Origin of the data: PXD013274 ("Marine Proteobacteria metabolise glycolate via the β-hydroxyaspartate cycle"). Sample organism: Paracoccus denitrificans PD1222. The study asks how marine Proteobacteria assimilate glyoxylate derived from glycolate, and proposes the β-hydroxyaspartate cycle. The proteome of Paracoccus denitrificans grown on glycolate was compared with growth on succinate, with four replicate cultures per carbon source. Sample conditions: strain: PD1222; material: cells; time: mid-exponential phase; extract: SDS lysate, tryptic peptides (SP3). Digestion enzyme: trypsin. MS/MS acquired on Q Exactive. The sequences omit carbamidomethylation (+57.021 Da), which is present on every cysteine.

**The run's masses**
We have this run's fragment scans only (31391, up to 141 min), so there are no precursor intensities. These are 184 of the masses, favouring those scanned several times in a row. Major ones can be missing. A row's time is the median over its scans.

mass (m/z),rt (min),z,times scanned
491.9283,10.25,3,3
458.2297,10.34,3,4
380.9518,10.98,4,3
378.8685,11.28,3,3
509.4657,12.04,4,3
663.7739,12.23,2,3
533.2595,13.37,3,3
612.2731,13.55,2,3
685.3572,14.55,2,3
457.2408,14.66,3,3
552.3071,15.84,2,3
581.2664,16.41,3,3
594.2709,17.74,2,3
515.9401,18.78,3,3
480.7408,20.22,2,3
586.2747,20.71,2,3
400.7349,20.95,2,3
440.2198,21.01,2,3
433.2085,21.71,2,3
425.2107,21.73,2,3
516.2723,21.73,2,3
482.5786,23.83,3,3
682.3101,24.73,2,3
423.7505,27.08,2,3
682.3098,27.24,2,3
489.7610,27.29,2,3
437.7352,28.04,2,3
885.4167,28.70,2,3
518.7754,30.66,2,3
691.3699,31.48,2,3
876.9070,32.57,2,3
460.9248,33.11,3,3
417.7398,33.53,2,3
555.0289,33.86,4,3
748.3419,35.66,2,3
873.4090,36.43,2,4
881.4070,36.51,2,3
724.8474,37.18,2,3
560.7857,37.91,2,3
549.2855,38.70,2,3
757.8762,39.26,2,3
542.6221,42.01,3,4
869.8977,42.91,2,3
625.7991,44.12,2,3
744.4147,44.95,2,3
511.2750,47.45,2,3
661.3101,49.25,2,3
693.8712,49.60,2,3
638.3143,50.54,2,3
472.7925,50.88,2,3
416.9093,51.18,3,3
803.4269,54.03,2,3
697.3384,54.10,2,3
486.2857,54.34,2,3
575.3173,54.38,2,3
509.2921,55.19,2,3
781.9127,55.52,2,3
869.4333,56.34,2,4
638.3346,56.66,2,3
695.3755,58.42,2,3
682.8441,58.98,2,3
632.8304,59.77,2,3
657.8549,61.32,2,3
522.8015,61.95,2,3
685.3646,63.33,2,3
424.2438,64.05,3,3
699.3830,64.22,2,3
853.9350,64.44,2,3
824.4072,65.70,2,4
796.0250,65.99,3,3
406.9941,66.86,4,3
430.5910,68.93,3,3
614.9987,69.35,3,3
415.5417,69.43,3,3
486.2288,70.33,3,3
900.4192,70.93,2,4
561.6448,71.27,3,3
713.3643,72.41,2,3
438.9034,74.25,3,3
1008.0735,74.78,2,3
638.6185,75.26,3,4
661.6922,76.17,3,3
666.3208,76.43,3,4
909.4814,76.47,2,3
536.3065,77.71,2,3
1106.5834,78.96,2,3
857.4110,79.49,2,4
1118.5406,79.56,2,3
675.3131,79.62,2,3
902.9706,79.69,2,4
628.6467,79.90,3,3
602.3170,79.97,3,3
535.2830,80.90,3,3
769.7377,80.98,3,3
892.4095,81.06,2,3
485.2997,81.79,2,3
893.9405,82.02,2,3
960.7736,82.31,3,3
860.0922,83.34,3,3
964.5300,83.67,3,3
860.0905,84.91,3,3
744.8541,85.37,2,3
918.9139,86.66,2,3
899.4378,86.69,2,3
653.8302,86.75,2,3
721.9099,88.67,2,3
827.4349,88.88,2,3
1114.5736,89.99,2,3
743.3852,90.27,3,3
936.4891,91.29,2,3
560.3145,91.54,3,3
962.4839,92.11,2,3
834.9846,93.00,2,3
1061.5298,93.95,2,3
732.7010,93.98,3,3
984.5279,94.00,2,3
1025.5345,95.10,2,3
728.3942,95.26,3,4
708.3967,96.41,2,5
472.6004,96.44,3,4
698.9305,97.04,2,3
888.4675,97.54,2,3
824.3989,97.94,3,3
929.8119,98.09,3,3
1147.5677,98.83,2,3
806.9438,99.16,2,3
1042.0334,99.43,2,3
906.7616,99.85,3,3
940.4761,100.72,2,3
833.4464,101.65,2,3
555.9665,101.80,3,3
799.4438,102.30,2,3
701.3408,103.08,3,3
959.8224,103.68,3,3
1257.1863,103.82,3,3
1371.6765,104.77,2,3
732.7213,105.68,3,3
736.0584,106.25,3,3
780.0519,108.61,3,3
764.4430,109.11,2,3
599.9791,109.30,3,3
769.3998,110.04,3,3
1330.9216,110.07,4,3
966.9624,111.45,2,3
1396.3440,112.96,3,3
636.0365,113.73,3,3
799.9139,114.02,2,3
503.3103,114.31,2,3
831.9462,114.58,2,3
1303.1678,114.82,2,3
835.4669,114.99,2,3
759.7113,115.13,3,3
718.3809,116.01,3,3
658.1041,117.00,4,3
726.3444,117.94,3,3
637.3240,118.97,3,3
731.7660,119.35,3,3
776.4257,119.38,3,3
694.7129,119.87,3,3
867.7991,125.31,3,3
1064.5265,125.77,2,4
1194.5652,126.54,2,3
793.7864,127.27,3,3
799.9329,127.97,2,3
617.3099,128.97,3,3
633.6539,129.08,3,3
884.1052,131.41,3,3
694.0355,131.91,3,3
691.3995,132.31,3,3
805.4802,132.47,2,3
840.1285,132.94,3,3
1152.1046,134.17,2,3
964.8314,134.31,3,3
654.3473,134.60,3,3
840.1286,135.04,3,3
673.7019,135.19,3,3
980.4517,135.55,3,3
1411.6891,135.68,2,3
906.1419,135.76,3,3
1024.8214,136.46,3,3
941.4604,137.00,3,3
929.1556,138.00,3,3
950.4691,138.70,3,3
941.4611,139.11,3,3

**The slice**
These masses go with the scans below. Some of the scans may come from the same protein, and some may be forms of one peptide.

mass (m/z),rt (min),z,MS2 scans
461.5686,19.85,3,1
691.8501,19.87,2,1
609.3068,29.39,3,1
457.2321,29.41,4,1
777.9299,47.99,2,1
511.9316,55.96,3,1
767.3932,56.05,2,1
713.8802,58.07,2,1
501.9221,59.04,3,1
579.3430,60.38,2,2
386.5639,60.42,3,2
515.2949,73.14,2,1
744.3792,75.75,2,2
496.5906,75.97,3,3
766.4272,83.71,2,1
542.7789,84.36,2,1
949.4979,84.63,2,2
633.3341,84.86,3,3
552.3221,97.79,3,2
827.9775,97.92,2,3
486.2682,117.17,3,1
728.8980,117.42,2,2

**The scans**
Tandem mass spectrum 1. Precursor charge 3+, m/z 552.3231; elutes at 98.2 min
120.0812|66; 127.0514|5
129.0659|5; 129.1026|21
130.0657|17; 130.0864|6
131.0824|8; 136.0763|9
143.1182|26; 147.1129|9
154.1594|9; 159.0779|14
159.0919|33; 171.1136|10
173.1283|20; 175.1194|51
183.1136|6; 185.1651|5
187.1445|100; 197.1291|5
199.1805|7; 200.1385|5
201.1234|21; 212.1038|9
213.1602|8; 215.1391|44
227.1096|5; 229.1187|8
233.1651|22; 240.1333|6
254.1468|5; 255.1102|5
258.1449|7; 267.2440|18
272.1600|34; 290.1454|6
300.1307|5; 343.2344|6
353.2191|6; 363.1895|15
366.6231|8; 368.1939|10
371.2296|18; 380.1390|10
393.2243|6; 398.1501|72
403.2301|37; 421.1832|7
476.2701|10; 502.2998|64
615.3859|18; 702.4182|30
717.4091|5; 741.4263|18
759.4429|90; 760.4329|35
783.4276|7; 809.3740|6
Match: TLGVIGAGNIGSIVIDR (very strong, 99%)
Ions assigned:
internal GA 129.0659
internal LG-CO 143.1182
internal LG 171.1136
internal SI-CO 173.1283
y(1) 175.1194
internal SI-H2O 183.1136
internal VI-CO 185.1651
a(2) 187.1445
b(2)-H2O 197.1291
internal SI 201.1234
internal VI 213.1602
b(2) 215.1391
internal ID 229.1187
internal IGS-H2O 240.1333
b(3)-H2O 254.1468
internal IGS 258.1449
b(3) 272.1600
y(2) 290.1454
internal GAGN 300.1307
a(4) 343.2344
b(4)-H2O 353.2191
b(4) 371.2296
y(3) 403.2301
y(4) 502.2998
y(5) 615.3859
y(6) 702.4182
y(7)-H2O 741.4263
y(7) 759.4429
b(9) 783.4276

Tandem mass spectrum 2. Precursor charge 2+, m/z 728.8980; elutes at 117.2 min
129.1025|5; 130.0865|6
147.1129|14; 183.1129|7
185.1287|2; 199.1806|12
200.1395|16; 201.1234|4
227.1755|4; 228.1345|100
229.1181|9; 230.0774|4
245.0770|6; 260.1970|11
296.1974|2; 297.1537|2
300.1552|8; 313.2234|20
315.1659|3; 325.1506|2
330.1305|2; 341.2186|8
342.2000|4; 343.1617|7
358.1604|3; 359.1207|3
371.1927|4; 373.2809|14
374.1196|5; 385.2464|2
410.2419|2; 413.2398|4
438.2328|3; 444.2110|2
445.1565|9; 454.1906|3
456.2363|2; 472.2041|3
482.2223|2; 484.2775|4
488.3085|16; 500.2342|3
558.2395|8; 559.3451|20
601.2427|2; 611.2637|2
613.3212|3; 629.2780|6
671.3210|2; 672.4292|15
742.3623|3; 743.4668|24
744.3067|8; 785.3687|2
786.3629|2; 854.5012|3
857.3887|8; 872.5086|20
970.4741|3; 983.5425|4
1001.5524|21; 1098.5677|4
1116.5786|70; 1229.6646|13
Match: GGLIDEEALADLLK (very strong, 99%)
Ions assigned:
y(1)-H2O 129.1025
y(1)-NH3 130.0865
y(1) 147.1129
internal AL 185.1287
internal LI-CO 199.1806
a(3) 200.1395
internal ID-CO 201.1234
internal LI 227.1755
b(3) 228.1345
internal ID 229.1181
internal DE 245.0770
y(2) 260.1970
internal LAD 300.1552
a(4) 313.2234
internal EEA 330.1305
b(4) 341.2186
internal LID 342.2000
internal IDE 358.1604
internal ALAD 371.1927
y(3) 373.2809
internal DEE 374.1196
internal LADL 413.2398
b(5)-H2O 438.2328
internal DEEA 445.1565
y(4) 488.3085
y(5) 559.3451
y(6) 672.4292
y(7) 743.4668
b(8) 785.3687
y(8)-H2O 854.5012
y(8) 872.5086
y(9)-H2O 983.5425
y(9) 1001.5524
y(10)-H2O 1098.5677
y(10) 1116.5786
y(11) 1229.6646

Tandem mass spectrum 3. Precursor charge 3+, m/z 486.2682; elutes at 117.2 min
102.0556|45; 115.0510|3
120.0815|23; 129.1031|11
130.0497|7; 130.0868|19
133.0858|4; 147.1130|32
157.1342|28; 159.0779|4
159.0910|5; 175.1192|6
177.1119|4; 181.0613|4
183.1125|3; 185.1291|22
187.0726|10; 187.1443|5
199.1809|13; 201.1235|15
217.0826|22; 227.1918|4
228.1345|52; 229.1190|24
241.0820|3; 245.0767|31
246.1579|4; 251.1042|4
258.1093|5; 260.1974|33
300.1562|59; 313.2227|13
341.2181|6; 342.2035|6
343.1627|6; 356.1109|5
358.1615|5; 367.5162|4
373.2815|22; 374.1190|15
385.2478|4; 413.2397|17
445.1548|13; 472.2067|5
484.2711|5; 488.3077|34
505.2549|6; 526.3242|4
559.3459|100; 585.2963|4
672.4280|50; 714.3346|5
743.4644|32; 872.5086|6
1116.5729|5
Same neutral mass as scan 2, in a different charge state and at about the same time. Shared peaks include that scan's y(2), y(3), y(4), y(5), y(6), y(7), y(8) and y(10).
Match: GGLIDEEALADLLK (very strong, 99%)
Ions assigned:
imm(E) 102.0556
b(2) 115.0510
y(1)-H2O 129.1031
y(1)-NH3 130.0868
y(1) 147.1130
internal AL-CO 157.1342
internal AD-CO 159.0779
internal AL 185.1291
internal AD 187.0726
y(3)²⁺ 187.1443
internal ID-CO 201.1235
internal DE-CO 217.0826
b(3) 228.1345
internal ID 229.1190
internal DE 245.0767
y(2) 260.1974
internal LAD 300.1562
a(4) 313.2227
b(4) 341.2181
internal LID 342.2035
internal DEE-H2O 356.1109
internal IDE 358.1615
y(3) 373.2815
internal DEE 374.1190
internal LADL 413.2397
internal DEEA 445.1548
y(4) 488.3077
y(5) 559.3459
y(6) 672.4280
b(7) 714.3346
y(7) 743.4644
y(8) 872.5086
y(10) 1116.5729

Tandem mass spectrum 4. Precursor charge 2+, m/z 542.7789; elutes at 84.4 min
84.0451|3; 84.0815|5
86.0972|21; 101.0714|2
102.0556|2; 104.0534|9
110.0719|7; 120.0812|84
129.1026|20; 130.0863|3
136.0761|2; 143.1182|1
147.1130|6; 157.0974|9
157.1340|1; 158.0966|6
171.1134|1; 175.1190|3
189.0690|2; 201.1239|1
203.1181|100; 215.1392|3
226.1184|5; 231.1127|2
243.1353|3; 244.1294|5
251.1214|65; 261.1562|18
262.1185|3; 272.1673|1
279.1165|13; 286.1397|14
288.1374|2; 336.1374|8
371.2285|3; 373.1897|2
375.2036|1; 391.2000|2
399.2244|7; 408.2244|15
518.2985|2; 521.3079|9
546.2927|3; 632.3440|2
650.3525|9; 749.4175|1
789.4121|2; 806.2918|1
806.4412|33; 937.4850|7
Match: FMGVELFNK (very strong, 99%)
Ions assigned:
imm(E-H2O) 84.0451
imm(K-NH3) 84.0815
imm(L/I) 86.0972
imm(E) 102.0556
imm(M) 104.0534
imm(F) 120.0812
y(1)-H2O 129.1026
y(1)-NH3 130.0863
y(1) 147.1130
internal GV 157.0974
internal MG 189.0690
internal EL-CO 215.1392
internal EL 243.1353
y(2)-NH3 244.1294
a(2) 251.1214
y(2) 261.1562
internal FN 262.1185
b(2) 279.1165
internal GVE 286.1397
internal MGV 288.1374
b(3) 336.1374
internal LFN 375.2036
y(3)-NH3 391.2000
internal GVEL 399.2244
y(3) 408.2244
y(4) 521.3079
y(5)-H2O 632.3440
y(5) 650.3525
y(6) 749.4175
y(7)-NH3 789.4121
y(7) 806.4412
y(8) 937.4850

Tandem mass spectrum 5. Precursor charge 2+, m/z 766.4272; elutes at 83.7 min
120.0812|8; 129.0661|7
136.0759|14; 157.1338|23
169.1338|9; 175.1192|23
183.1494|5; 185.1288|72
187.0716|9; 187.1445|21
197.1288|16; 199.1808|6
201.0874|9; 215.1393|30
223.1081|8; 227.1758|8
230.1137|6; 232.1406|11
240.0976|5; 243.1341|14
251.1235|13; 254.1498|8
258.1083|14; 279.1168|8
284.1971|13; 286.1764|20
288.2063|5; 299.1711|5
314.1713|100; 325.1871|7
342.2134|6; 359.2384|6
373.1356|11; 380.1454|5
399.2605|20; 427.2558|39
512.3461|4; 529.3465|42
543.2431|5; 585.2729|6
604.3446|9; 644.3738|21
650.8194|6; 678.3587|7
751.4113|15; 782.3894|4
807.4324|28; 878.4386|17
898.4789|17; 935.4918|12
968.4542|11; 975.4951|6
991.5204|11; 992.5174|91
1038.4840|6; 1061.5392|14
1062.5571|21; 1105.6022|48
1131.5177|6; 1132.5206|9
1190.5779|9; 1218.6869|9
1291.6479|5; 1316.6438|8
Match: LAEIIGQYDGLAIR (very strong, 99%)
Ions assigned:
imm(Y) 136.0759
a(2) 157.1338
y(1) 175.1192
b(2) 185.1288
internal II-CO 199.1808
internal AE 201.0874
internal EI-CO 215.1393
internal II 227.1758
internal EI 243.1341
internal IIG 284.1971
a(3) 286.1764
y(2) 288.2063
internal IGQ 299.1711
b(3) 314.1713
y(3)-NH3 342.2134
y(3) 359.2384
a(4) 399.2605
b(4) 427.2558
y(5) 529.3465
y(6) 644.3738
y(7) 807.4324
y(8) 935.4918
y(9)-NH3 975.4951
y(9) 992.5174
y(10) 1105.6022
y(11) 1218.6869
Probably mixed in: DAADVAIAEGFAVER/2 at m/z 767.38, with b(2) 187.0716, b(3) 258.1083, b(4) 373.1356, b(6) 543.2431, y(6) 678.3587, y(8) 878.4386, y(9) 991.5204, y(10) 1062.5571

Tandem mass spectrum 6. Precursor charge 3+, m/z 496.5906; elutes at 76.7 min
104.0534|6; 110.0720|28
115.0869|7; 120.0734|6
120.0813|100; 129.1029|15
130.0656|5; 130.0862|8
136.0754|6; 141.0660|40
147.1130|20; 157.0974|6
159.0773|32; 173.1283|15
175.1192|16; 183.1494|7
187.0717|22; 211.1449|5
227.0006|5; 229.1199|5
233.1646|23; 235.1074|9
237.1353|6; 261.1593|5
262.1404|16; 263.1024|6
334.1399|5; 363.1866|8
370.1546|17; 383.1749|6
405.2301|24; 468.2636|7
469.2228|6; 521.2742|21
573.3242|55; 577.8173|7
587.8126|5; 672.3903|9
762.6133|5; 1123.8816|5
Match: ADFITMHVPLTDK (very strong, 99%)
Ions assigned:
imm(M) 104.0534
imm(H) 110.0720
imm(F) 120.0813
y(1)-H2O 129.1029
y(1)-NH3 130.0862
y(1) 147.1130
a(2) 159.0773
internal PL-CO 183.1494
b(2) 187.0717
internal PL 211.1449
internal FI-CO 233.1646
internal DF-CO 235.1074
internal HV 237.1353
internal FI 261.1593
y(2) 262.1404
internal DF 263.1024
b(3) 334.1399
y(3) 363.1866
internal TMH 370.1546
y(7)²⁺ 405.2301
internal TMHV 469.2228
y(9)²⁺ 521.2742
y(5) 573.3242
y(10)²⁺ 577.8173
y(6) 672.3903

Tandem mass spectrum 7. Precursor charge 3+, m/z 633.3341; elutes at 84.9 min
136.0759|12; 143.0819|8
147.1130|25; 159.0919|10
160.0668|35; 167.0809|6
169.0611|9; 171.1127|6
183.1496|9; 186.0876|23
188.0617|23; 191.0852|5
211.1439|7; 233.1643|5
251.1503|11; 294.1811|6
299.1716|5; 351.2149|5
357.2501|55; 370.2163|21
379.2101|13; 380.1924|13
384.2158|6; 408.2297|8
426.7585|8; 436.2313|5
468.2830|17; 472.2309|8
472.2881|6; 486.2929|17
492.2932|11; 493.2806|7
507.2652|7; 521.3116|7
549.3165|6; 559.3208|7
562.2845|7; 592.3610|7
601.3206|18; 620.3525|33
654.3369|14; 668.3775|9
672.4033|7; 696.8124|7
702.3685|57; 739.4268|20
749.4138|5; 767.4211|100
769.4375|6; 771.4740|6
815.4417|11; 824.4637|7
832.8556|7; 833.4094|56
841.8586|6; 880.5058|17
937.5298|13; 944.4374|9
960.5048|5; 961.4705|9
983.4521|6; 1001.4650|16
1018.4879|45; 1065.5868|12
Match: LAGHLGAFIGQMTDEPIK (very strong, 99%)
Ions assigned:
y(1) 147.1130
internal LG 171.1127
internal PI-CO 183.1496
internal GQ 186.0876
internal PI 211.1439
internal HL 251.1503
internal IGQ 299.1716
a(4) 351.2149
y(3) 357.2501
b(4) 379.2101
b(8)²⁺ 384.2158
y(4)-H2O 468.2830
y(8)-H2O²⁺ 472.2309
y(4) 486.2929
b(5) 492.2932
b(6) 549.3165
a(7) 592.3610
y(5) 601.3206
b(7) 620.3525
y(6) 702.3685
a(8) 739.4268
b(8)-H2O 749.4138
b(8) 767.4211
y(7) 833.4094
b(9) 880.5058
b(10) 937.5298
y(8)-NH3 944.4374
y(8) 961.4705
y(9)-NH3 1001.4650
y(9) 1018.4879
b(11) 1065.5868

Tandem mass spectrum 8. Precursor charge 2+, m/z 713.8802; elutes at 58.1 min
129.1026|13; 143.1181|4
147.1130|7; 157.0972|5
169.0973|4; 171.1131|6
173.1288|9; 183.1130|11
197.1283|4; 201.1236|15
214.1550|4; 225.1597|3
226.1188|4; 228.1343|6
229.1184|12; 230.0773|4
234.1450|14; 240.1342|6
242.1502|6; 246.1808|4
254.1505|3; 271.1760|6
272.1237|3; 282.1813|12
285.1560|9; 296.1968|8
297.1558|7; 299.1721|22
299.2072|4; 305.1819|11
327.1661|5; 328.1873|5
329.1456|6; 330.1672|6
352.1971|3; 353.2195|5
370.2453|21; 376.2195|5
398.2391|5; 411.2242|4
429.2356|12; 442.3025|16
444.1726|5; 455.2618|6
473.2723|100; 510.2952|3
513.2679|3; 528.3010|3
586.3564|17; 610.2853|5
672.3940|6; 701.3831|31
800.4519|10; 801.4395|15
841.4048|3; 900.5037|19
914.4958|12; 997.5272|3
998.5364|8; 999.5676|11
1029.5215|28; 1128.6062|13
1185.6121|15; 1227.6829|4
Match: AGIGVDNVDIPAASK (very strong, 99%)
Ions assigned:
y(1)-H2O 129.1026
internal GI-CO 143.1181
y(1) 147.1130
internal GV 157.0972
internal PA 169.0973
internal GI 171.1131
a(3) 214.1550
internal GIG 228.1343
internal DI 229.1184
internal DN 230.0773
y(2) 234.1450
internal PAA 240.1342
b(3) 242.1502
a(4) 271.1760
internal GVD 272.1237
internal IPA 282.1813
b(4) 299.1721
y(3) 305.1819
internal PAAS 327.1661
internal VDI 328.1873
internal VDN 329.1456
internal IPAA 353.2195
a(5) 370.2453
y(4) 376.2195
b(5) 398.2391
internal DNVD 444.1726
y(5)-H2O 455.2618
y(5) 473.2723
b(6) 513.2679
y(6) 586.3564
b(7)-NH3 610.2853
y(7) 701.3831
y(8) 800.4519
b(9) 841.4048
y(9) 914.4958
y(10) 1029.5215
y(12) 1185.6121
Probably mixed in: VTVEVVETEPVVK/2 at m/z 714.40, with b(2) 201.1236, y(2) 246.1808, b(4) 429.2356, y(4) 442.3025, b(5) 528.3010, y(6) 672.3940, y(7) 801.4395, y(8) 900.5037, y(9) 999.5676, y(11) 1227.6829

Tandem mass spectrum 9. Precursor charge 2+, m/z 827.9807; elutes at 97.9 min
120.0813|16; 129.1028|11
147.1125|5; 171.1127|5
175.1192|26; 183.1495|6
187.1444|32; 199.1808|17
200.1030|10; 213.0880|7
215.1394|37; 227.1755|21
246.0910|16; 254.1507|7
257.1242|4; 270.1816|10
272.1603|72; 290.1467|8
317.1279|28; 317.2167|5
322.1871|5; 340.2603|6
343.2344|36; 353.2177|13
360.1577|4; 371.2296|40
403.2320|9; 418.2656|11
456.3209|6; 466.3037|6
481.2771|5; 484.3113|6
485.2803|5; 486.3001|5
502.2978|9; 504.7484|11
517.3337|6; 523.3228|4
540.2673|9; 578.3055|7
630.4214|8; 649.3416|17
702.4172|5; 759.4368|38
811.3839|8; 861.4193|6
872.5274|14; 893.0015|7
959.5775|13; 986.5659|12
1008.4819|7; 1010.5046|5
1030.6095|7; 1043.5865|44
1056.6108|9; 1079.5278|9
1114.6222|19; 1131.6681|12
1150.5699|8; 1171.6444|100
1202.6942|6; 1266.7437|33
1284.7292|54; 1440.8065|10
Same neutral mass as scan 1, in a different charge state and at about the same time. Shared peaks include scan 1's b(3), b(4), y(1), y(2), y(3), y(4), y(6) and y(7).
Match: TLGVIGAGNIGSIVIDR (very strong, 99%)
Ions assigned:
internal LG 171.1127
y(1) 175.1192
a(2) 187.1444
b(2) 215.1394
b(3)-H2O 254.1507
internal LGV 270.1816
b(3) 272.1603
y(2) 290.1467
a(4) 343.2344
b(4)-H2O 353.2177
b(4) 371.2296
y(3) 403.2320
a(5) 456.3209
b(5)-H2O 466.3037
b(5) 484.3113
y(4) 502.2978
b(6)-H2O 523.3228
y(6) 702.4172
y(7) 759.4368
y(8) 872.5274
y(9) 986.5659
y(10) 1043.5865
y(11) 1114.6222
y(12) 1171.6444
y(13) 1284.7292
y(15) 1440.8065
Probably mixed in: AIHQQAPDFAAQATASEILVTGIK/3 at m/z 827.44, with y(1) 147.1125, y(3) 317.2167, b(3) 322.1871, y(4) 418.2656, y(5) 517.3337, b(5) 578.3055, y(6) 630.4214, b(6) 649.3416, b(8) 861.4193, y(9) 959.5775, y(10) 1030.6095, b(10) 1079.5278, y(11) 1131.6681, b(11) 1150.5699, y(12) 1202.6942

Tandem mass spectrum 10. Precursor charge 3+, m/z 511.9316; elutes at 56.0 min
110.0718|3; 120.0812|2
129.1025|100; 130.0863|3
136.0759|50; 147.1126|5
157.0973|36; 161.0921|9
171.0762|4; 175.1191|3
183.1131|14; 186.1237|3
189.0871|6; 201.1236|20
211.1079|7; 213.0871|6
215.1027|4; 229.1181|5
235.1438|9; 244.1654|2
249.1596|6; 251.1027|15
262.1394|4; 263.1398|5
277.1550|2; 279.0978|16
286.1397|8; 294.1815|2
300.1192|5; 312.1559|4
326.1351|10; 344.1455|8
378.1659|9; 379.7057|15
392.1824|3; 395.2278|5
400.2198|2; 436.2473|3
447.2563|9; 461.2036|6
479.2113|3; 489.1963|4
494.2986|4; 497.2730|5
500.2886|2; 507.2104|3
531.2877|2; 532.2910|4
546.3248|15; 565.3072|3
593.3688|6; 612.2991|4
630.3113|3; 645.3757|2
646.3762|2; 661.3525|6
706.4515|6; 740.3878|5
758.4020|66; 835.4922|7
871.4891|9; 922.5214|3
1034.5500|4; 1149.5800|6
Match: GVEVDYLPDVGKDK (very strong, 99%)
Ions assigned:
a(2) 129.1025
y(1)-NH3 130.0863
imm(Y) 136.0759
y(1) 147.1126
b(2) 157.0973
internal GK 186.1237
internal VE-CO 201.1236
internal VE-H2O 211.1079
internal PD 213.0871
internal VD 215.1027
internal VE 229.1181
internal YL-CO 249.1596
internal DY-CO 251.1027
y(2) 262.1394
internal YL 277.1550
internal DY 279.0978
b(3) 286.1397
internal PDV 312.1559
internal EVD-H2O 326.1351
internal EVD 344.1455
internal VDY 378.1659
y(7)²⁺ 379.7057
internal DYL 392.1824
internal DVGK 400.2198
y(8)²⁺ 436.2473
y(4) 447.2563
internal PDVGK 497.2730
internal EVDY 507.2104
y(5) 546.3248
internal PDVGKD 612.2991
y(6) 661.3525
y(7)-H2O 740.3878
y(7) 758.4020
y(8) 871.4891
y(9) 1034.5500
y(10) 1149.5800

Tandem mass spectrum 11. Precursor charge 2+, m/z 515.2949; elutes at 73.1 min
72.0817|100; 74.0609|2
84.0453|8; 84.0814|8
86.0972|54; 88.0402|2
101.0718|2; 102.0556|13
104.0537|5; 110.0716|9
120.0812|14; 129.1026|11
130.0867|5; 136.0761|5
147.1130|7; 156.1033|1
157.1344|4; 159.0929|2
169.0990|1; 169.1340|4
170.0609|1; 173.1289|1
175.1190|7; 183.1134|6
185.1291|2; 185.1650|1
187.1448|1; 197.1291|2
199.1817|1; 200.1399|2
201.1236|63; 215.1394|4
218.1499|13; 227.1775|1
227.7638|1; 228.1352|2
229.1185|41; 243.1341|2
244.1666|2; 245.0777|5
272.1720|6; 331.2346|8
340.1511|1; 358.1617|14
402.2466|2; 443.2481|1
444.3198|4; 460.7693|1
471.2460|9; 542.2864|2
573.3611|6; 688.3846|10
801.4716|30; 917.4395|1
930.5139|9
Match: VELDELLAK (very strong, 99%)
Ions assigned:
imm(V) 72.0817
imm(E-H2O) 84.0453
imm(K-NH3) 84.0814
imm(L/I) 86.0972
imm(D) 88.0402
imm(E) 102.0556
y(1)-H2O 129.1026
y(1)-NH3 130.0867
y(1) 147.1130
internal LA-CO 157.1344
internal LA 185.1291
internal LL-CO 199.1817
y(2)-H2O 200.1399
a(2) 201.1236
internal EL-CO 215.1394
y(2) 218.1499
internal LL 227.1775
b(2) 229.1185
internal EL 243.1341
internal DE 245.0777
y(3) 331.2346
internal ELD-H2O 340.1511
internal ELD 358.1617
y(4) 444.3198
internal LDEL 471.2460
y(5) 573.3611
y(6) 688.3846
y(7) 801.4716
y(8) 930.5139

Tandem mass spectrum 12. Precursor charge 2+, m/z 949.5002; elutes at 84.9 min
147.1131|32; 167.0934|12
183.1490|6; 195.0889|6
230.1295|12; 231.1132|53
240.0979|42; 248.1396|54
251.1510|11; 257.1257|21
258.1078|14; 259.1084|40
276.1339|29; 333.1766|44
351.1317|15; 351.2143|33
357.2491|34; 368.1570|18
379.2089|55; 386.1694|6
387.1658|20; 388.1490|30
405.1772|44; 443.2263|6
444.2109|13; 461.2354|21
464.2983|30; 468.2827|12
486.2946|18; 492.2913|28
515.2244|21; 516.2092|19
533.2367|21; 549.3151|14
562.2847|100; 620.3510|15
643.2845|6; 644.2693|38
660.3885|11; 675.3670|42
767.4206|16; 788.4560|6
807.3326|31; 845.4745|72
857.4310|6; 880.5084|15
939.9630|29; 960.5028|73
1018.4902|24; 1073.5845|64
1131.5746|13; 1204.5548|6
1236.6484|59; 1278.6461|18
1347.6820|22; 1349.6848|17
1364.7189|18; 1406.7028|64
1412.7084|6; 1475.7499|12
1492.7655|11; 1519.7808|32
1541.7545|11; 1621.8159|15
Same neutral mass as scan 7, at another charge and at about the same time. Recurring here: scan 7's b(6), b(7), b(8), b(9), y(1), y(3), y(4) and y(9).
Match: LAGHLGAFIGQMTDEPIK (very strong, 99%)
Ions assigned:
y(1) 147.1131
a(4) 351.2143
y(3) 357.2491
b(4) 379.2089
a(5) 464.2983
y(4)-H2O 468.2827
y(4) 486.2946
b(5) 492.2913
b(6) 549.3151
b(7) 620.3510
b(8) 767.4206
y(16)²⁺ 857.4310
b(9) 880.5084
y(9) 1018.4902
y(10) 1131.5746
y(11) 1278.6461
y(12) 1349.6848
y(13) 1406.7028
b(14) 1412.7084
y(14) 1519.7808
b(15) 1541.7545
Probably mixed in: QFEQQYLDGLITQGEK/2 at m/z 948.97, with b(2) 276.1339, y(3) 333.1766, b(3) 405.1772, y(4) 461.2354, b(4) 533.2367, y(5) 562.2847, y(6) 675.3670, y(7) 788.4560, y(8) 845.4745, y(9) 960.5028, y(10) 1073.5845, y(11) 1236.6484, y(13) 1492.7655, y(14) 1621.8159

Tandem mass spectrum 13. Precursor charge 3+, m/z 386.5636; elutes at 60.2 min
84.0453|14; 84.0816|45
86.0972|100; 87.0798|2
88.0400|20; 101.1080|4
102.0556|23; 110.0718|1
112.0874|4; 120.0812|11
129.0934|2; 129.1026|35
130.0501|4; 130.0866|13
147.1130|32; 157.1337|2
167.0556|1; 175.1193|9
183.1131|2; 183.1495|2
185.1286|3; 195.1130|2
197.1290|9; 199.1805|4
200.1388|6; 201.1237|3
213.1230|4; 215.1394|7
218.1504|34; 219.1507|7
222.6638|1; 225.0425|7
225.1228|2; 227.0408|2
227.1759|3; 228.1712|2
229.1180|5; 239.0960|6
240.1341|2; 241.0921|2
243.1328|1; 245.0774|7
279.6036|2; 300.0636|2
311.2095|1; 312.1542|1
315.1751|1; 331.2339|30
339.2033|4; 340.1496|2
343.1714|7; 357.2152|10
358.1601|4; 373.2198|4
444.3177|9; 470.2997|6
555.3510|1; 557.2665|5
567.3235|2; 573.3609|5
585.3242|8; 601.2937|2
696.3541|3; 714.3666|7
Against scan 11, this peptide measures about 128.09 Da heavier. The peaks in common include scan 11's y(1), y(2), y(3), y(4) and y(5). Shifted by that mass: scan 11's b(2) to 357.2152 (b(3) here).
Match: KVELDELLAK (very strong, 99%)
Ions assigned:
imm(E-H2O) 84.0453
imm(K-NH3) 84.0816
imm(L/I) 86.0972
imm(D) 88.0400
a(1) 101.1080
imm(E) 102.0556
y(1)-H2O 129.1026
y(1)-NH3 130.0866
y(1) 147.1130
internal LA-CO 157.1337
internal LA 185.1286
internal LL-CO 199.1805
y(2)-H2O 200.1388
y(2)-NH3 201.1237
internal EL-CO 215.1394
y(2) 218.1504
y(4)²⁺ 222.6638
internal EL-H2O 225.1228
internal LL 227.1759
b(2) 228.1712
internal VE 229.1180
internal EL 243.1328
internal DE 245.0774
y(3) 331.2339
b(3)-H2O 339.2033
internal ELD-H2O 340.1496
b(3) 357.2152
internal ELD 358.1601
y(4) 444.3177
b(4) 470.2997
y(5)-H2O 555.3510
y(5) 573.3609
b(5) 585.3242
b(6)-H2O 696.3541
b(6) 714.3666

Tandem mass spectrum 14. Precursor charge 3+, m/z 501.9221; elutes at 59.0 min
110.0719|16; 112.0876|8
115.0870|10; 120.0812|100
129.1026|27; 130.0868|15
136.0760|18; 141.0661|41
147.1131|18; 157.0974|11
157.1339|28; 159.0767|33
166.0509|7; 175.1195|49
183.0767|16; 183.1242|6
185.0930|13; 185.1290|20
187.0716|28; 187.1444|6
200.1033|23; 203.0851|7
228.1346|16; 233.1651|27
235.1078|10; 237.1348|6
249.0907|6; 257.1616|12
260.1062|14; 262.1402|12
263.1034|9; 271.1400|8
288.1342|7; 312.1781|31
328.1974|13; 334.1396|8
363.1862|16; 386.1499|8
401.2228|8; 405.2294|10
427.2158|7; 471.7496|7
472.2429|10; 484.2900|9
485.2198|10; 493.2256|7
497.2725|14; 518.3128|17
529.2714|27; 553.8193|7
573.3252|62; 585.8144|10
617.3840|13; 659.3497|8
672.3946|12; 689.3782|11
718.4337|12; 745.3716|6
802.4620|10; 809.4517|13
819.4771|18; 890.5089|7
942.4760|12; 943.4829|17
Compared with scan 6, the neutral mass is about 15.99 Da heavier. Shared peaks include that scan's b(2), b(3), y(1), y(2), y(3), y(5), y(6) and y(7)²⁺. Shifted by that mass, divided by the ion's charge: that scan's y(9)²⁺ to 529.2714, y(10)²⁺ to 585.8144.
Match: ADFITM[Oxidation]HVPLTDK (very strong, 99%)
Ions assigned:
imm(H) 110.0719
imm(F) 120.0812
y(1)-H2O 129.1026
y(1)-NH3 130.0868
y(1) 147.1131
a(2) 159.0767
b(2) 187.0716
y(2) 262.1402
b(3) 334.1396
y(3) 363.1862
internal TM[Oxidation]H 386.1499
y(7)²⁺ 405.2294
internal TM[Oxidation]HV 485.2198
y(9)-CH4SO²⁺ 497.2725
y(9)²⁺ 529.2714
y(5) 573.3252
y(10)²⁺ 585.8144
y(11)²⁺ 659.3497
y(6) 672.3946
y(7) 809.4517

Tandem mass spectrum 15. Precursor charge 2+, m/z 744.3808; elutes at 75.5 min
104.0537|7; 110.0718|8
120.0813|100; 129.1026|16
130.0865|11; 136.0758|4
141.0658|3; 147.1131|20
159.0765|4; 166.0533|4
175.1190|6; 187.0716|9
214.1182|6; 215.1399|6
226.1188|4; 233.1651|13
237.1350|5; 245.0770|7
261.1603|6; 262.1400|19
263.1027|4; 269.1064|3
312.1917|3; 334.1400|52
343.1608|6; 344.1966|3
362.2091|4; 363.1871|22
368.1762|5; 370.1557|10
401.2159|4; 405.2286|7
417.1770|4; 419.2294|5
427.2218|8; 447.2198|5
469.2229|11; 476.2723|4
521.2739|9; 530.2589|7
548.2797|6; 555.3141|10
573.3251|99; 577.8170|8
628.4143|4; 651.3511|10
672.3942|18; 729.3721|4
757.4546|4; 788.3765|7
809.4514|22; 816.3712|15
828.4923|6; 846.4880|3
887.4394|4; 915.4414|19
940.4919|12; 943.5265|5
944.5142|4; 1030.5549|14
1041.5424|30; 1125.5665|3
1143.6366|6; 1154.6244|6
The same neutral mass as scan 6, at another charge. The peaks in common include scan 6's y(1), y(2), y(3), y(5), y(6), y(7)²⁺, y(9)²⁺ and y(10)²⁺.
Match: ADFITMHVPLTDK (very strong, 99%)
Ions assigned:
imm(M) 104.0537
imm(H) 110.0718
imm(F) 120.0813
y(1)-H2O 129.1026
y(1)-NH3 130.0865
y(1) 147.1131
a(2) 159.0765
b(2) 187.0716
internal IT 215.1399
internal FI-CO 233.1651
internal HV 237.1350
internal FI 261.1603
y(2) 262.1400
internal DF 263.1027
internal MH 269.1064
internal PLT 312.1917
b(3) 334.1400
internal FIT-H2O 344.1966
internal FIT 362.2091
y(3) 363.1871
internal MHV 368.1762
internal TMH 370.1557
y(7)²⁺ 405.2286
a(4) 419.2294
internal PLTD 427.2218
b(4) 447.2198
internal TMHV 469.2229
y(4) 476.2723
y(9)²⁺ 521.2739
b(5)-H2O 530.2589
y(5)-H2O 555.3141
y(5) 573.3251
y(10)²⁺ 577.8170
y(11)²⁺ 651.3511
y(6) 672.3942
a(7) 788.3765
y(7) 809.4514
b(7) 816.3712
a(8) 887.4394
b(8) 915.4414
y(8) 940.4919
y(9) 1041.5424
y(10) 1154.6244

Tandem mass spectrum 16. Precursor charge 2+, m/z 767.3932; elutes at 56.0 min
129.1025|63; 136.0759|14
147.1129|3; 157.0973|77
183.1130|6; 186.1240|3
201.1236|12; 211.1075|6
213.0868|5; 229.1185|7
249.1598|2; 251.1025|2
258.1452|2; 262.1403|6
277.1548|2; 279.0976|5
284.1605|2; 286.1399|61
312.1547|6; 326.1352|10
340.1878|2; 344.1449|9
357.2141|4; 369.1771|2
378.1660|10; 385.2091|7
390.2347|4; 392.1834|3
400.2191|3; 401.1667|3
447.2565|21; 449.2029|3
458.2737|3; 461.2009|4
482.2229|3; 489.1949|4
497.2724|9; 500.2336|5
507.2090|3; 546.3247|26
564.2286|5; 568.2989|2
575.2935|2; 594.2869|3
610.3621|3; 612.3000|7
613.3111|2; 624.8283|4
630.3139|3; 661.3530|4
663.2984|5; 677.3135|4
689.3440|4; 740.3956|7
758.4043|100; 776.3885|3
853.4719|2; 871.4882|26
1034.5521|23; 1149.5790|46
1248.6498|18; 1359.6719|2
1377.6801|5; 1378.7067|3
Same neutral mass as scan 10, in a different charge state and at about the same time. Recurring here: that scan's y(2), y(4), y(5), y(6), y(7), y(8), y(9) and y(10).
Match: GVEVDYLPDVGKDK (very strong, 99%)
Ions assigned:
a(2) 129.1025
imm(Y) 136.0759
y(1) 147.1129
b(2) 157.0973
internal GK 186.1240
internal VE-CO 201.1236
internal VE-H2O 211.1075
internal PD 213.0868
internal VE 229.1185
internal YL-CO 249.1598
internal DY-CO 251.1025
a(3) 258.1452
y(2) 262.1403
internal YL 277.1548
internal DY 279.0976
b(3) 286.1399
internal PDV 312.1547
internal EVD-H2O 326.1352
internal EVD 344.1449
a(4) 357.2141
internal PDVG 369.1771
internal VDY 378.1660
b(4) 385.2091
y(3) 390.2347
internal DYL 392.1834
internal DVGK 400.2191
y(4) 447.2565
b(5)-H2O 482.2229
internal PDVGK 497.2724
b(5) 500.2336
internal EVDY 507.2090
y(5) 546.3247
y(10)²⁺ 575.2935
internal PDVGKD 612.3000
y(11)²⁺ 624.8283
y(6) 661.3530
b(6) 663.2984
y(12)²⁺ 689.3440
y(7)-H2O 740.3956
y(7) 758.4043
b(7) 776.3885
y(8)-H2O 853.4719
y(8) 871.4882
y(9) 1034.5521
y(10) 1149.5790
y(11) 1248.6498
y(12)-H2O 1359.6719
y(12) 1377.6801

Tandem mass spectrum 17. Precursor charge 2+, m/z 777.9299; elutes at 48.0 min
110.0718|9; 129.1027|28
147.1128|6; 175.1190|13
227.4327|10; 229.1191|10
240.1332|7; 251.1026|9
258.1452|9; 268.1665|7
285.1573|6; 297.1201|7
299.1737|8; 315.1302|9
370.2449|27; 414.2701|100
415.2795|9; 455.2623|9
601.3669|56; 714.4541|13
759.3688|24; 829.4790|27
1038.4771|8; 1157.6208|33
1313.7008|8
Relative to scan 8, this peptide measures about 128.10 Da heavier. Recurring here: scan 8's b(4) and y(1). Moved by the same mass: scan 8's y(5) to 601.3669 (y(6) here), y(6) to 714.4541 (y(7) here), y(7) to 829.4790 (y(8) here), y(10) to 1157.6208 (y(11) here), y(12) to 1313.7008 (y(13) here).
Match: AGIGVDNVDIPAASKK (strong, 90%)
Ions assigned:
y(1)-H2O 129.1027
y(1) 147.1128
internal PAA 240.1332
b(4) 299.1737
internal PAASK 455.2623
y(6) 601.3669
y(7) 714.4541
y(8) 829.4790
y(11) 1157.6208
y(13) 1313.7008

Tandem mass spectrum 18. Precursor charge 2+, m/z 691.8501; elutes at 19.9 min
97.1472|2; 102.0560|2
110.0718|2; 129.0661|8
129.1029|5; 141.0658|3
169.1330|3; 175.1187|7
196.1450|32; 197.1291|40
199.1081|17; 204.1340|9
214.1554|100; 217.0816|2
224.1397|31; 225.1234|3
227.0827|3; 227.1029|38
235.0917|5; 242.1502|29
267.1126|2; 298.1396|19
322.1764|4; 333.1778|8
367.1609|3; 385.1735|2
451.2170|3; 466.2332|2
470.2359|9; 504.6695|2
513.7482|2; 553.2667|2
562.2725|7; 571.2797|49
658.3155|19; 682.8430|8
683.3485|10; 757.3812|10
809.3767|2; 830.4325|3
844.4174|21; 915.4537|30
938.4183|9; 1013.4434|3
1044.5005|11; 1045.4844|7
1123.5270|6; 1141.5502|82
Match: QLPEASVSTHEGK (very strong, 99%)
Ions assigned:
imm(E) 102.0560
imm(H) 110.0718
y(1)-H2O 129.1029
internal PE-CO 199.1081
y(2) 204.1340
a(2) 214.1554
b(2)-H2O 224.1397
b(2)-NH3 225.1234
internal PE 227.1029
b(2) 242.1502
internal PEA 298.1396
b(3)-NH3 322.1764
y(3) 333.1778
internal PEAS 385.1735
b(4)-NH3 451.2170
y(4) 470.2359
y(10)-H2O²⁺ 513.7482
y(11)-H2O²⁺ 562.2725
y(5) 571.2797
y(6) 658.3155
precursor-H2O²⁺ 682.8430
precursor-H2O²⁺ isotope 683.3485
y(7) 757.3812
y(8) 844.4174
y(9) 915.4537
y(10) 1044.5005
y(11) 1141.5502

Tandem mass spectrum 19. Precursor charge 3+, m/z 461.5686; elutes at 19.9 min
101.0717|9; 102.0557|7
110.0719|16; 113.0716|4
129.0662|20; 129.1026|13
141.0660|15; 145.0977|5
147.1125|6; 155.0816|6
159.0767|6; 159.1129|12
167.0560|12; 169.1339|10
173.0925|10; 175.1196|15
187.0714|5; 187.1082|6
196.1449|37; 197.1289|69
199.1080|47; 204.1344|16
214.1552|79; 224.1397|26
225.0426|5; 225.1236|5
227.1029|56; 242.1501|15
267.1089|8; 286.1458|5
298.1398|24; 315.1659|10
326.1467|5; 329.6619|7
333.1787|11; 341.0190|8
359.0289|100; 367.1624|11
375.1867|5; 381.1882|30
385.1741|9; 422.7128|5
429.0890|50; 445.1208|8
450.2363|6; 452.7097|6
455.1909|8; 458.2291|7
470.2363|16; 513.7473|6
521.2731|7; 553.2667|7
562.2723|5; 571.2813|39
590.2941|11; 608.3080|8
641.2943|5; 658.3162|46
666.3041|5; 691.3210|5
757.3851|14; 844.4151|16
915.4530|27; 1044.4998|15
Same neutral mass as scan 18, in a different charge state and at about the same time. Shared peaks include that scan's y(3), y(4), y(5), y(6), y(7), y(8), y(9) and y(10).
Match: QLPEASVSTHEGK (very strong, 99%)
Ions assigned:
a(1) 101.0717
imm(E) 102.0557
imm(H) 110.0719
y(1)-H2O 129.1026
internal AS-H2O 141.0660
y(1) 147.1125
internal AS 159.0767
internal EG 187.0714
y(2)-NH3 187.1082
internal PE-CO 199.1080
y(2) 204.1344
a(2) 214.1552
b(2)-H2O 224.1397
b(2)-NH3 225.1236
internal PE 227.1029
b(2) 242.1501
internal HE 267.1089
y(5)²⁺ 286.1458
internal PEA 298.1398
y(3)-H2O 315.1659
internal STH 326.1467
y(6)²⁺ 329.6619
y(3) 333.1787
internal SVST 375.1867
y(11)³⁺ 381.1882
internal PEAS 385.1741
y(8)²⁺ 422.7128
b(4)-H2O 450.2363
internal STHE 455.1909
y(9)²⁺ 458.2291
y(4) 470.2363
y(10)-H2O²⁺ 513.7473
b(5)-H2O 521.2731
y(11)-H2O²⁺ 562.2723
y(5) 571.2813
b(6)-H2O 608.3080
y(6)-NH3 641.2943
y(6) 658.3162
y(7) 757.3851
y(8) 844.4151
y(9) 915.4530
y(10) 1044.4998

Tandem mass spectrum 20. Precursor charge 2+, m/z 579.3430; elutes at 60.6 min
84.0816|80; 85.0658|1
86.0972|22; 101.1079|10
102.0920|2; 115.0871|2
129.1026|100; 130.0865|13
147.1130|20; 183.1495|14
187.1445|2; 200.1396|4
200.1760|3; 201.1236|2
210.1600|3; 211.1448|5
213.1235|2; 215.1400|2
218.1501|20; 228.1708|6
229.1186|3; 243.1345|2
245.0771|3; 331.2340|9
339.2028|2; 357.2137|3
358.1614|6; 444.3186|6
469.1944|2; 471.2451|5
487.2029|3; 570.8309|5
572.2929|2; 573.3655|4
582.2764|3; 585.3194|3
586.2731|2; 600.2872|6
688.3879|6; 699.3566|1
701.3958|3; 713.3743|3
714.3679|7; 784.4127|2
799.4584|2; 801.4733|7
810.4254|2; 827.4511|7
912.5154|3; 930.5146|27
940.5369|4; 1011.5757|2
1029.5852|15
Same neutral mass as scan 13, in a different charge state and at about the same time. Shared peaks include that scan's b(3), b(5), b(6), y(1), y(2), y(3), y(4) and y(5).
Match: KVELDELLAK (very strong, 99%)
Ions assigned:
imm(K-NH3) 84.0816
imm(L/I) 86.0972
a(1) 101.1079
y(1)-H2O 129.1026
y(1)-NH3 130.0865
y(1) 147.1130
y(2)-H2O 200.1396
a(2) 200.1760
y(2)-NH3 201.1236
b(2)-H2O 210.1600
b(2)-NH3 211.1448
internal EL-CO 215.1400
y(2) 218.1501
b(2) 228.1708
internal VE 229.1186
internal EL 243.1345
internal DE 245.0771
y(3) 331.2340
b(3)-H2O 339.2028
b(3) 357.2137
internal ELD 358.1614
y(4) 444.3186
internal LDEL 471.2451
internal ELDE 487.2029
precursor-NH3²⁺ 570.8309
y(5) 573.3655
b(5) 585.3194
y(6) 688.3879
b(6) 714.3679
a(7) 799.4584
y(7) 801.4733
b(7)-NH3 810.4254
b(7) 827.4511
y(8) 930.5146
b(8) 940.5369
b(9) 1011.5757
y(9) 1029.5852

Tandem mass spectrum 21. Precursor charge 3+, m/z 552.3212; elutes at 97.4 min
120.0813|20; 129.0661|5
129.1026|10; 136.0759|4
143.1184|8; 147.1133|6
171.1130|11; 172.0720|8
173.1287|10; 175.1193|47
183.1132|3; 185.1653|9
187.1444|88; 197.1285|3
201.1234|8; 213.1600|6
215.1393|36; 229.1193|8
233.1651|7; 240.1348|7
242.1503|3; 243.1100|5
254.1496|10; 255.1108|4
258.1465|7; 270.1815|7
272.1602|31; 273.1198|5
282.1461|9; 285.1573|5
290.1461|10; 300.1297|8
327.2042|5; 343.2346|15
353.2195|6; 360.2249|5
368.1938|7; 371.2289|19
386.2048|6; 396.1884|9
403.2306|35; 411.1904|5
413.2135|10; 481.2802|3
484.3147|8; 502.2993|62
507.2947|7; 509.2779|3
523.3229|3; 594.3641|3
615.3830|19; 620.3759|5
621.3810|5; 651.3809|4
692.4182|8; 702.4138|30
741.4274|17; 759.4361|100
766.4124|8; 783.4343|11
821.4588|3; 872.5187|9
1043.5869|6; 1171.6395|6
The same neutral mass as scan 9, at another charge and at about the same time. The peaks in common include that scan's y(2), y(3), y(4), y(6), y(7), y(8), y(10) and y(12).
Match: TLGVIGAGNIGSIVIDR (very strong, 99%)
Ions assigned:
internal GA 129.0661
internal LG-CO 143.1184
internal LG 171.1130
internal GN 172.0720
internal SI-CO 173.1287
y(1) 175.1193
internal SI-H2O 183.1132
internal VI-CO 185.1653
a(2) 187.1444
b(2)-H2O 197.1285
internal SI 201.1234
internal VI 213.1600
b(2) 215.1393
internal ID 229.1193
internal IGS-H2O 240.1348
internal IGA 242.1503
internal AGN 243.1100
b(3)-H2O 254.1496
internal IGS 258.1465
internal LGV 270.1815
b(3) 272.1602
y(2)-NH3 273.1198
internal GNI 285.1573
y(2) 290.1461
internal GAGN 300.1297
internal GVIG 327.2042
a(4) 343.2346
b(4)-H2O 353.2195
b(4) 371.2289
y(3)-NH3 386.2048
y(3) 403.2306
b(5) 484.3147
y(4) 502.2993
b(6)-H2O 523.3229
b(7)-H2O 594.3641
y(5) 615.3830
b(8)-H2O 651.3809
y(6) 702.4138
y(7)-H2O 741.4274
y(7) 759.4361
b(9)-NH3 766.4124
b(9) 783.4343
y(8) 872.5187
y(10) 1043.5869
y(12) 1171.6395

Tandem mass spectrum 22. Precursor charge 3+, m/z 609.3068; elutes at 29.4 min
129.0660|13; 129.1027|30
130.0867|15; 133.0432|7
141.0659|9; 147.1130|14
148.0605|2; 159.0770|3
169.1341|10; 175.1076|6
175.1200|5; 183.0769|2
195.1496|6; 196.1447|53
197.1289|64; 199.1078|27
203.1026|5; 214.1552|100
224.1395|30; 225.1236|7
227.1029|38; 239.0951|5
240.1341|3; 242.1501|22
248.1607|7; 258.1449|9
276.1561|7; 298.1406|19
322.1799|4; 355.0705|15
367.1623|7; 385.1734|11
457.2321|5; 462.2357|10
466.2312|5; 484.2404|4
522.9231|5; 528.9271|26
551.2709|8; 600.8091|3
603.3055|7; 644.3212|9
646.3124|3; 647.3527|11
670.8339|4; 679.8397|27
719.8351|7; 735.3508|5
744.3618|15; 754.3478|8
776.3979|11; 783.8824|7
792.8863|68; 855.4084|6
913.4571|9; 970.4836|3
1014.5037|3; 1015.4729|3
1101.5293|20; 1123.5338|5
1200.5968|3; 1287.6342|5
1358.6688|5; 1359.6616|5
Against scan 18, the neutral mass is about 443.21 Da heavier. Recurring here: scan 18's b(2). Moved by the same mass: scan 18's y(2) to 647.3527 (y(5) here), y(3) to 776.3979 (y(6) here), y(5) to 1014.5037 (y(8) here), y(6) to 1101.5293 (y(9) here), y(7) to 1200.5968 (y(10) here).
Match: QLPEASVSTHEGKWEK (very strong, 99%)
Ions assigned:
y(1)-H2O 129.1027
y(1)-NH3 130.0867
internal AS-H2O 141.0659
y(1) 147.1130
internal AS 159.0770
internal PE-CO 199.1078
a(2) 214.1552
b(2)-H2O 224.1395
b(2)-NH3 225.1236
internal PE 227.1029
b(2) 242.1501
y(2)-H2O 258.1449
y(2) 276.1561
internal PEA 298.1406
b(3)-NH3 322.1799
internal PEAS 385.1734
y(7)²⁺ 457.2321
y(3) 462.2357
internal PEASV 484.2404
y(14)³⁺ 528.9271
y(9)²⁺ 551.2709
y(10)²⁺ 600.8091
precursor-H2O³⁺ 603.3055
y(11)²⁺ 644.3212
y(5) 647.3527
y(12)-H2O²⁺ 670.8339
y(12)²⁺ 679.8397
y(13)-H2O²⁺ 735.3508
y(13)²⁺ 744.3618
y(6) 776.3979
y(14)-H2O²⁺ 783.8824
y(14)²⁺ 792.8863
b(9) 913.4571
y(8) 1014.5037
y(9) 1101.5293
y(10) 1200.5968
y(11) 1287.6342
y(12) 1358.6688
y(12) isotope 1359.6616

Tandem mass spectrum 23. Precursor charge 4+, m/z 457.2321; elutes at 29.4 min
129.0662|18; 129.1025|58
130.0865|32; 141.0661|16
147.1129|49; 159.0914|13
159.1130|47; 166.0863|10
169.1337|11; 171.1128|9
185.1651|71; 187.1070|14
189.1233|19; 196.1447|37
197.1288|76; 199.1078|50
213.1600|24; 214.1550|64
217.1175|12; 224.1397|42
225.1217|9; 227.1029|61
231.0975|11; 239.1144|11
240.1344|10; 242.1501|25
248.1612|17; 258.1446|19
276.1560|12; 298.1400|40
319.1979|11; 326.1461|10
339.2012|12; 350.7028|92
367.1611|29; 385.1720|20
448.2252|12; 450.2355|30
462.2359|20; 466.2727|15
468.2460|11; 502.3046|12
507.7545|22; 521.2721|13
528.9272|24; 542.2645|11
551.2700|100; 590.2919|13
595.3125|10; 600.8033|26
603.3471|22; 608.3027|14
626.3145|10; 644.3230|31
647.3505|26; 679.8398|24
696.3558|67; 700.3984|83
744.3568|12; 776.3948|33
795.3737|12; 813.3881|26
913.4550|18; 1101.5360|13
The same neutral mass as scan 22, at another charge and at about the same time. Recurring here: that scan's y(6), y(9), y(9)²⁺, y(10)²⁺, y(11)²⁺, y(12)²⁺, y(13)²⁺ and y(14)³⁺.
Match: QLPEASVSTHEGKWEK (very strong, 99%)
Ions assigned:
y(1)-H2O 129.1025
y(1)-NH3 130.0865
y(1) 147.1129
imm(W) 159.0914
internal SV-CO 159.1130
internal SV 187.1070
internal PE-CO 199.1078
a(2) 214.1550
b(2)-H2O 224.1397
b(2)-NH3 225.1217
internal PE 227.1029
internal TH 239.1144
b(2) 242.1501
y(2)-H2O 258.1446
y(2) 276.1560
internal PEA 298.1400
internal STH 326.1461
b(3) 339.2012
internal PEAS 385.1720
y(7)-H2O²⁺ 448.2252
b(4)-H2O 450.2355
y(3) 462.2359
b(4) 468.2460
y(8)²⁺ 507.7545
b(5)-H2O 521.2721
y(14)³⁺ 528.9272
y(9)-H2O²⁺ 542.2645
y(9)²⁺ 551.2700
b(11)²⁺ 590.2919
y(10)²⁺ 600.8033
b(6)-H2O 608.3027
b(6) 626.3145
y(11)²⁺ 644.3230
y(5) 647.3505
y(12)²⁺ 679.8398
y(13)²⁺ 744.3568
y(6) 776.3948
b(9) 913.4550
y(9) 1101.5360

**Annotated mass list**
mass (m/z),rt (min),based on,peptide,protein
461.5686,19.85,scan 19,QLPEASVSTHEGK,D-3-phosphoglycerate dehydrogenase (A1B082)
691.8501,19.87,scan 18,QLPEASVSTHEGK,D-3-phosphoglycerate dehydrogenase (A1B082)
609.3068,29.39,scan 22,QLPEASVSTHEGKWEK,D-3-phosphoglycerate dehydrogenase (A1B082)
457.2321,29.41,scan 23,QLPEASVSTHEGKWEK,D-3-phosphoglycerate dehydrogenase (A1B082)
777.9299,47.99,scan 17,AGIGVDNVDIPAASKK,D-3-phosphoglycerate dehydrogenase (A1B082)
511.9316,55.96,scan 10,GVEVDYLPDVGKDK,D-3-phosphoglycerate dehydrogenase (A1B082)
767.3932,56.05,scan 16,GVEVDYLPDVGKDK,D-3-phosphoglycerate dehydrogenase (A1B082)
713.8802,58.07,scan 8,AGIGVDNVDIPAASK,D-3-phosphoglycerate dehydrogenase (A1B082)
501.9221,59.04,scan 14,ADFITM[Oxidation]HVPLTDK,D-3-phosphoglycerate dehydrogenase (A1B082)
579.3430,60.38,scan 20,KVELDELLAK,D-3-phosphoglycerate dehydrogenase (A1B082)
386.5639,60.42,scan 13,KVELDELLAK,D-3-phosphoglycerate dehydrogenase (A1B082)
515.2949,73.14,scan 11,VELDELLAK,D-3-phosphoglycerate dehydrogenase (A1B082)
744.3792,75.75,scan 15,ADFITMHVPLTDK,D-3-phosphoglycerate dehydrogenase (A1B082)
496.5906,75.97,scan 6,ADFITMHVPLTDK,D-3-phosphoglycerate dehydrogenase (A1B082)
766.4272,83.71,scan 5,LAEIIGQYDGLAIR,D-3-phosphoglycerate dehydrogenase (A1B082)
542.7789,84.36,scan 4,FMGVELFNK,D-3-phosphoglycerate dehydrogenase (A1B082)
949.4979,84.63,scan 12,LAGHLGAFIGQMTDEPIK,D-3-phosphoglycerate dehydrogenase (A1B082)
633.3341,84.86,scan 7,LAGHLGAFIGQMTDEPIK,D-3-phosphoglycerate dehydrogenase (A1B082)
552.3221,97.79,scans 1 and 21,TLGVIGAGNIGSIVIDR,D-3-phosphoglycerate dehydrogenase (A1B082)
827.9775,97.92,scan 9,TLGVIGAGNIGSIVIDR,D-3-phosphoglycerate dehydrogenase (A1B082)
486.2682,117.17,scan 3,GGLIDEEALADLLK,D-3-phosphoglycerate dehydrogenase (A1B082)
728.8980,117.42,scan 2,GGLIDEEALADLLK,D-3-phosphoglycerate dehydrogenase (A1B082)

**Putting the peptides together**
- Scans 1, 2, 3, 4, 5, 6, 7, 8, 9, 10, 11, 12, 13, 14, 15, 16, 17, 18, 19, 20, 21, 22 and 23: 13 peptides of D-3-phosphoglycerate dehydrogenase (Pden_0814, A1B082). These scans cover residues 22-35, 38-51, 73-88, 117-132, 135-160, 187-209, 234-247 and 332-349 of its 529 residues.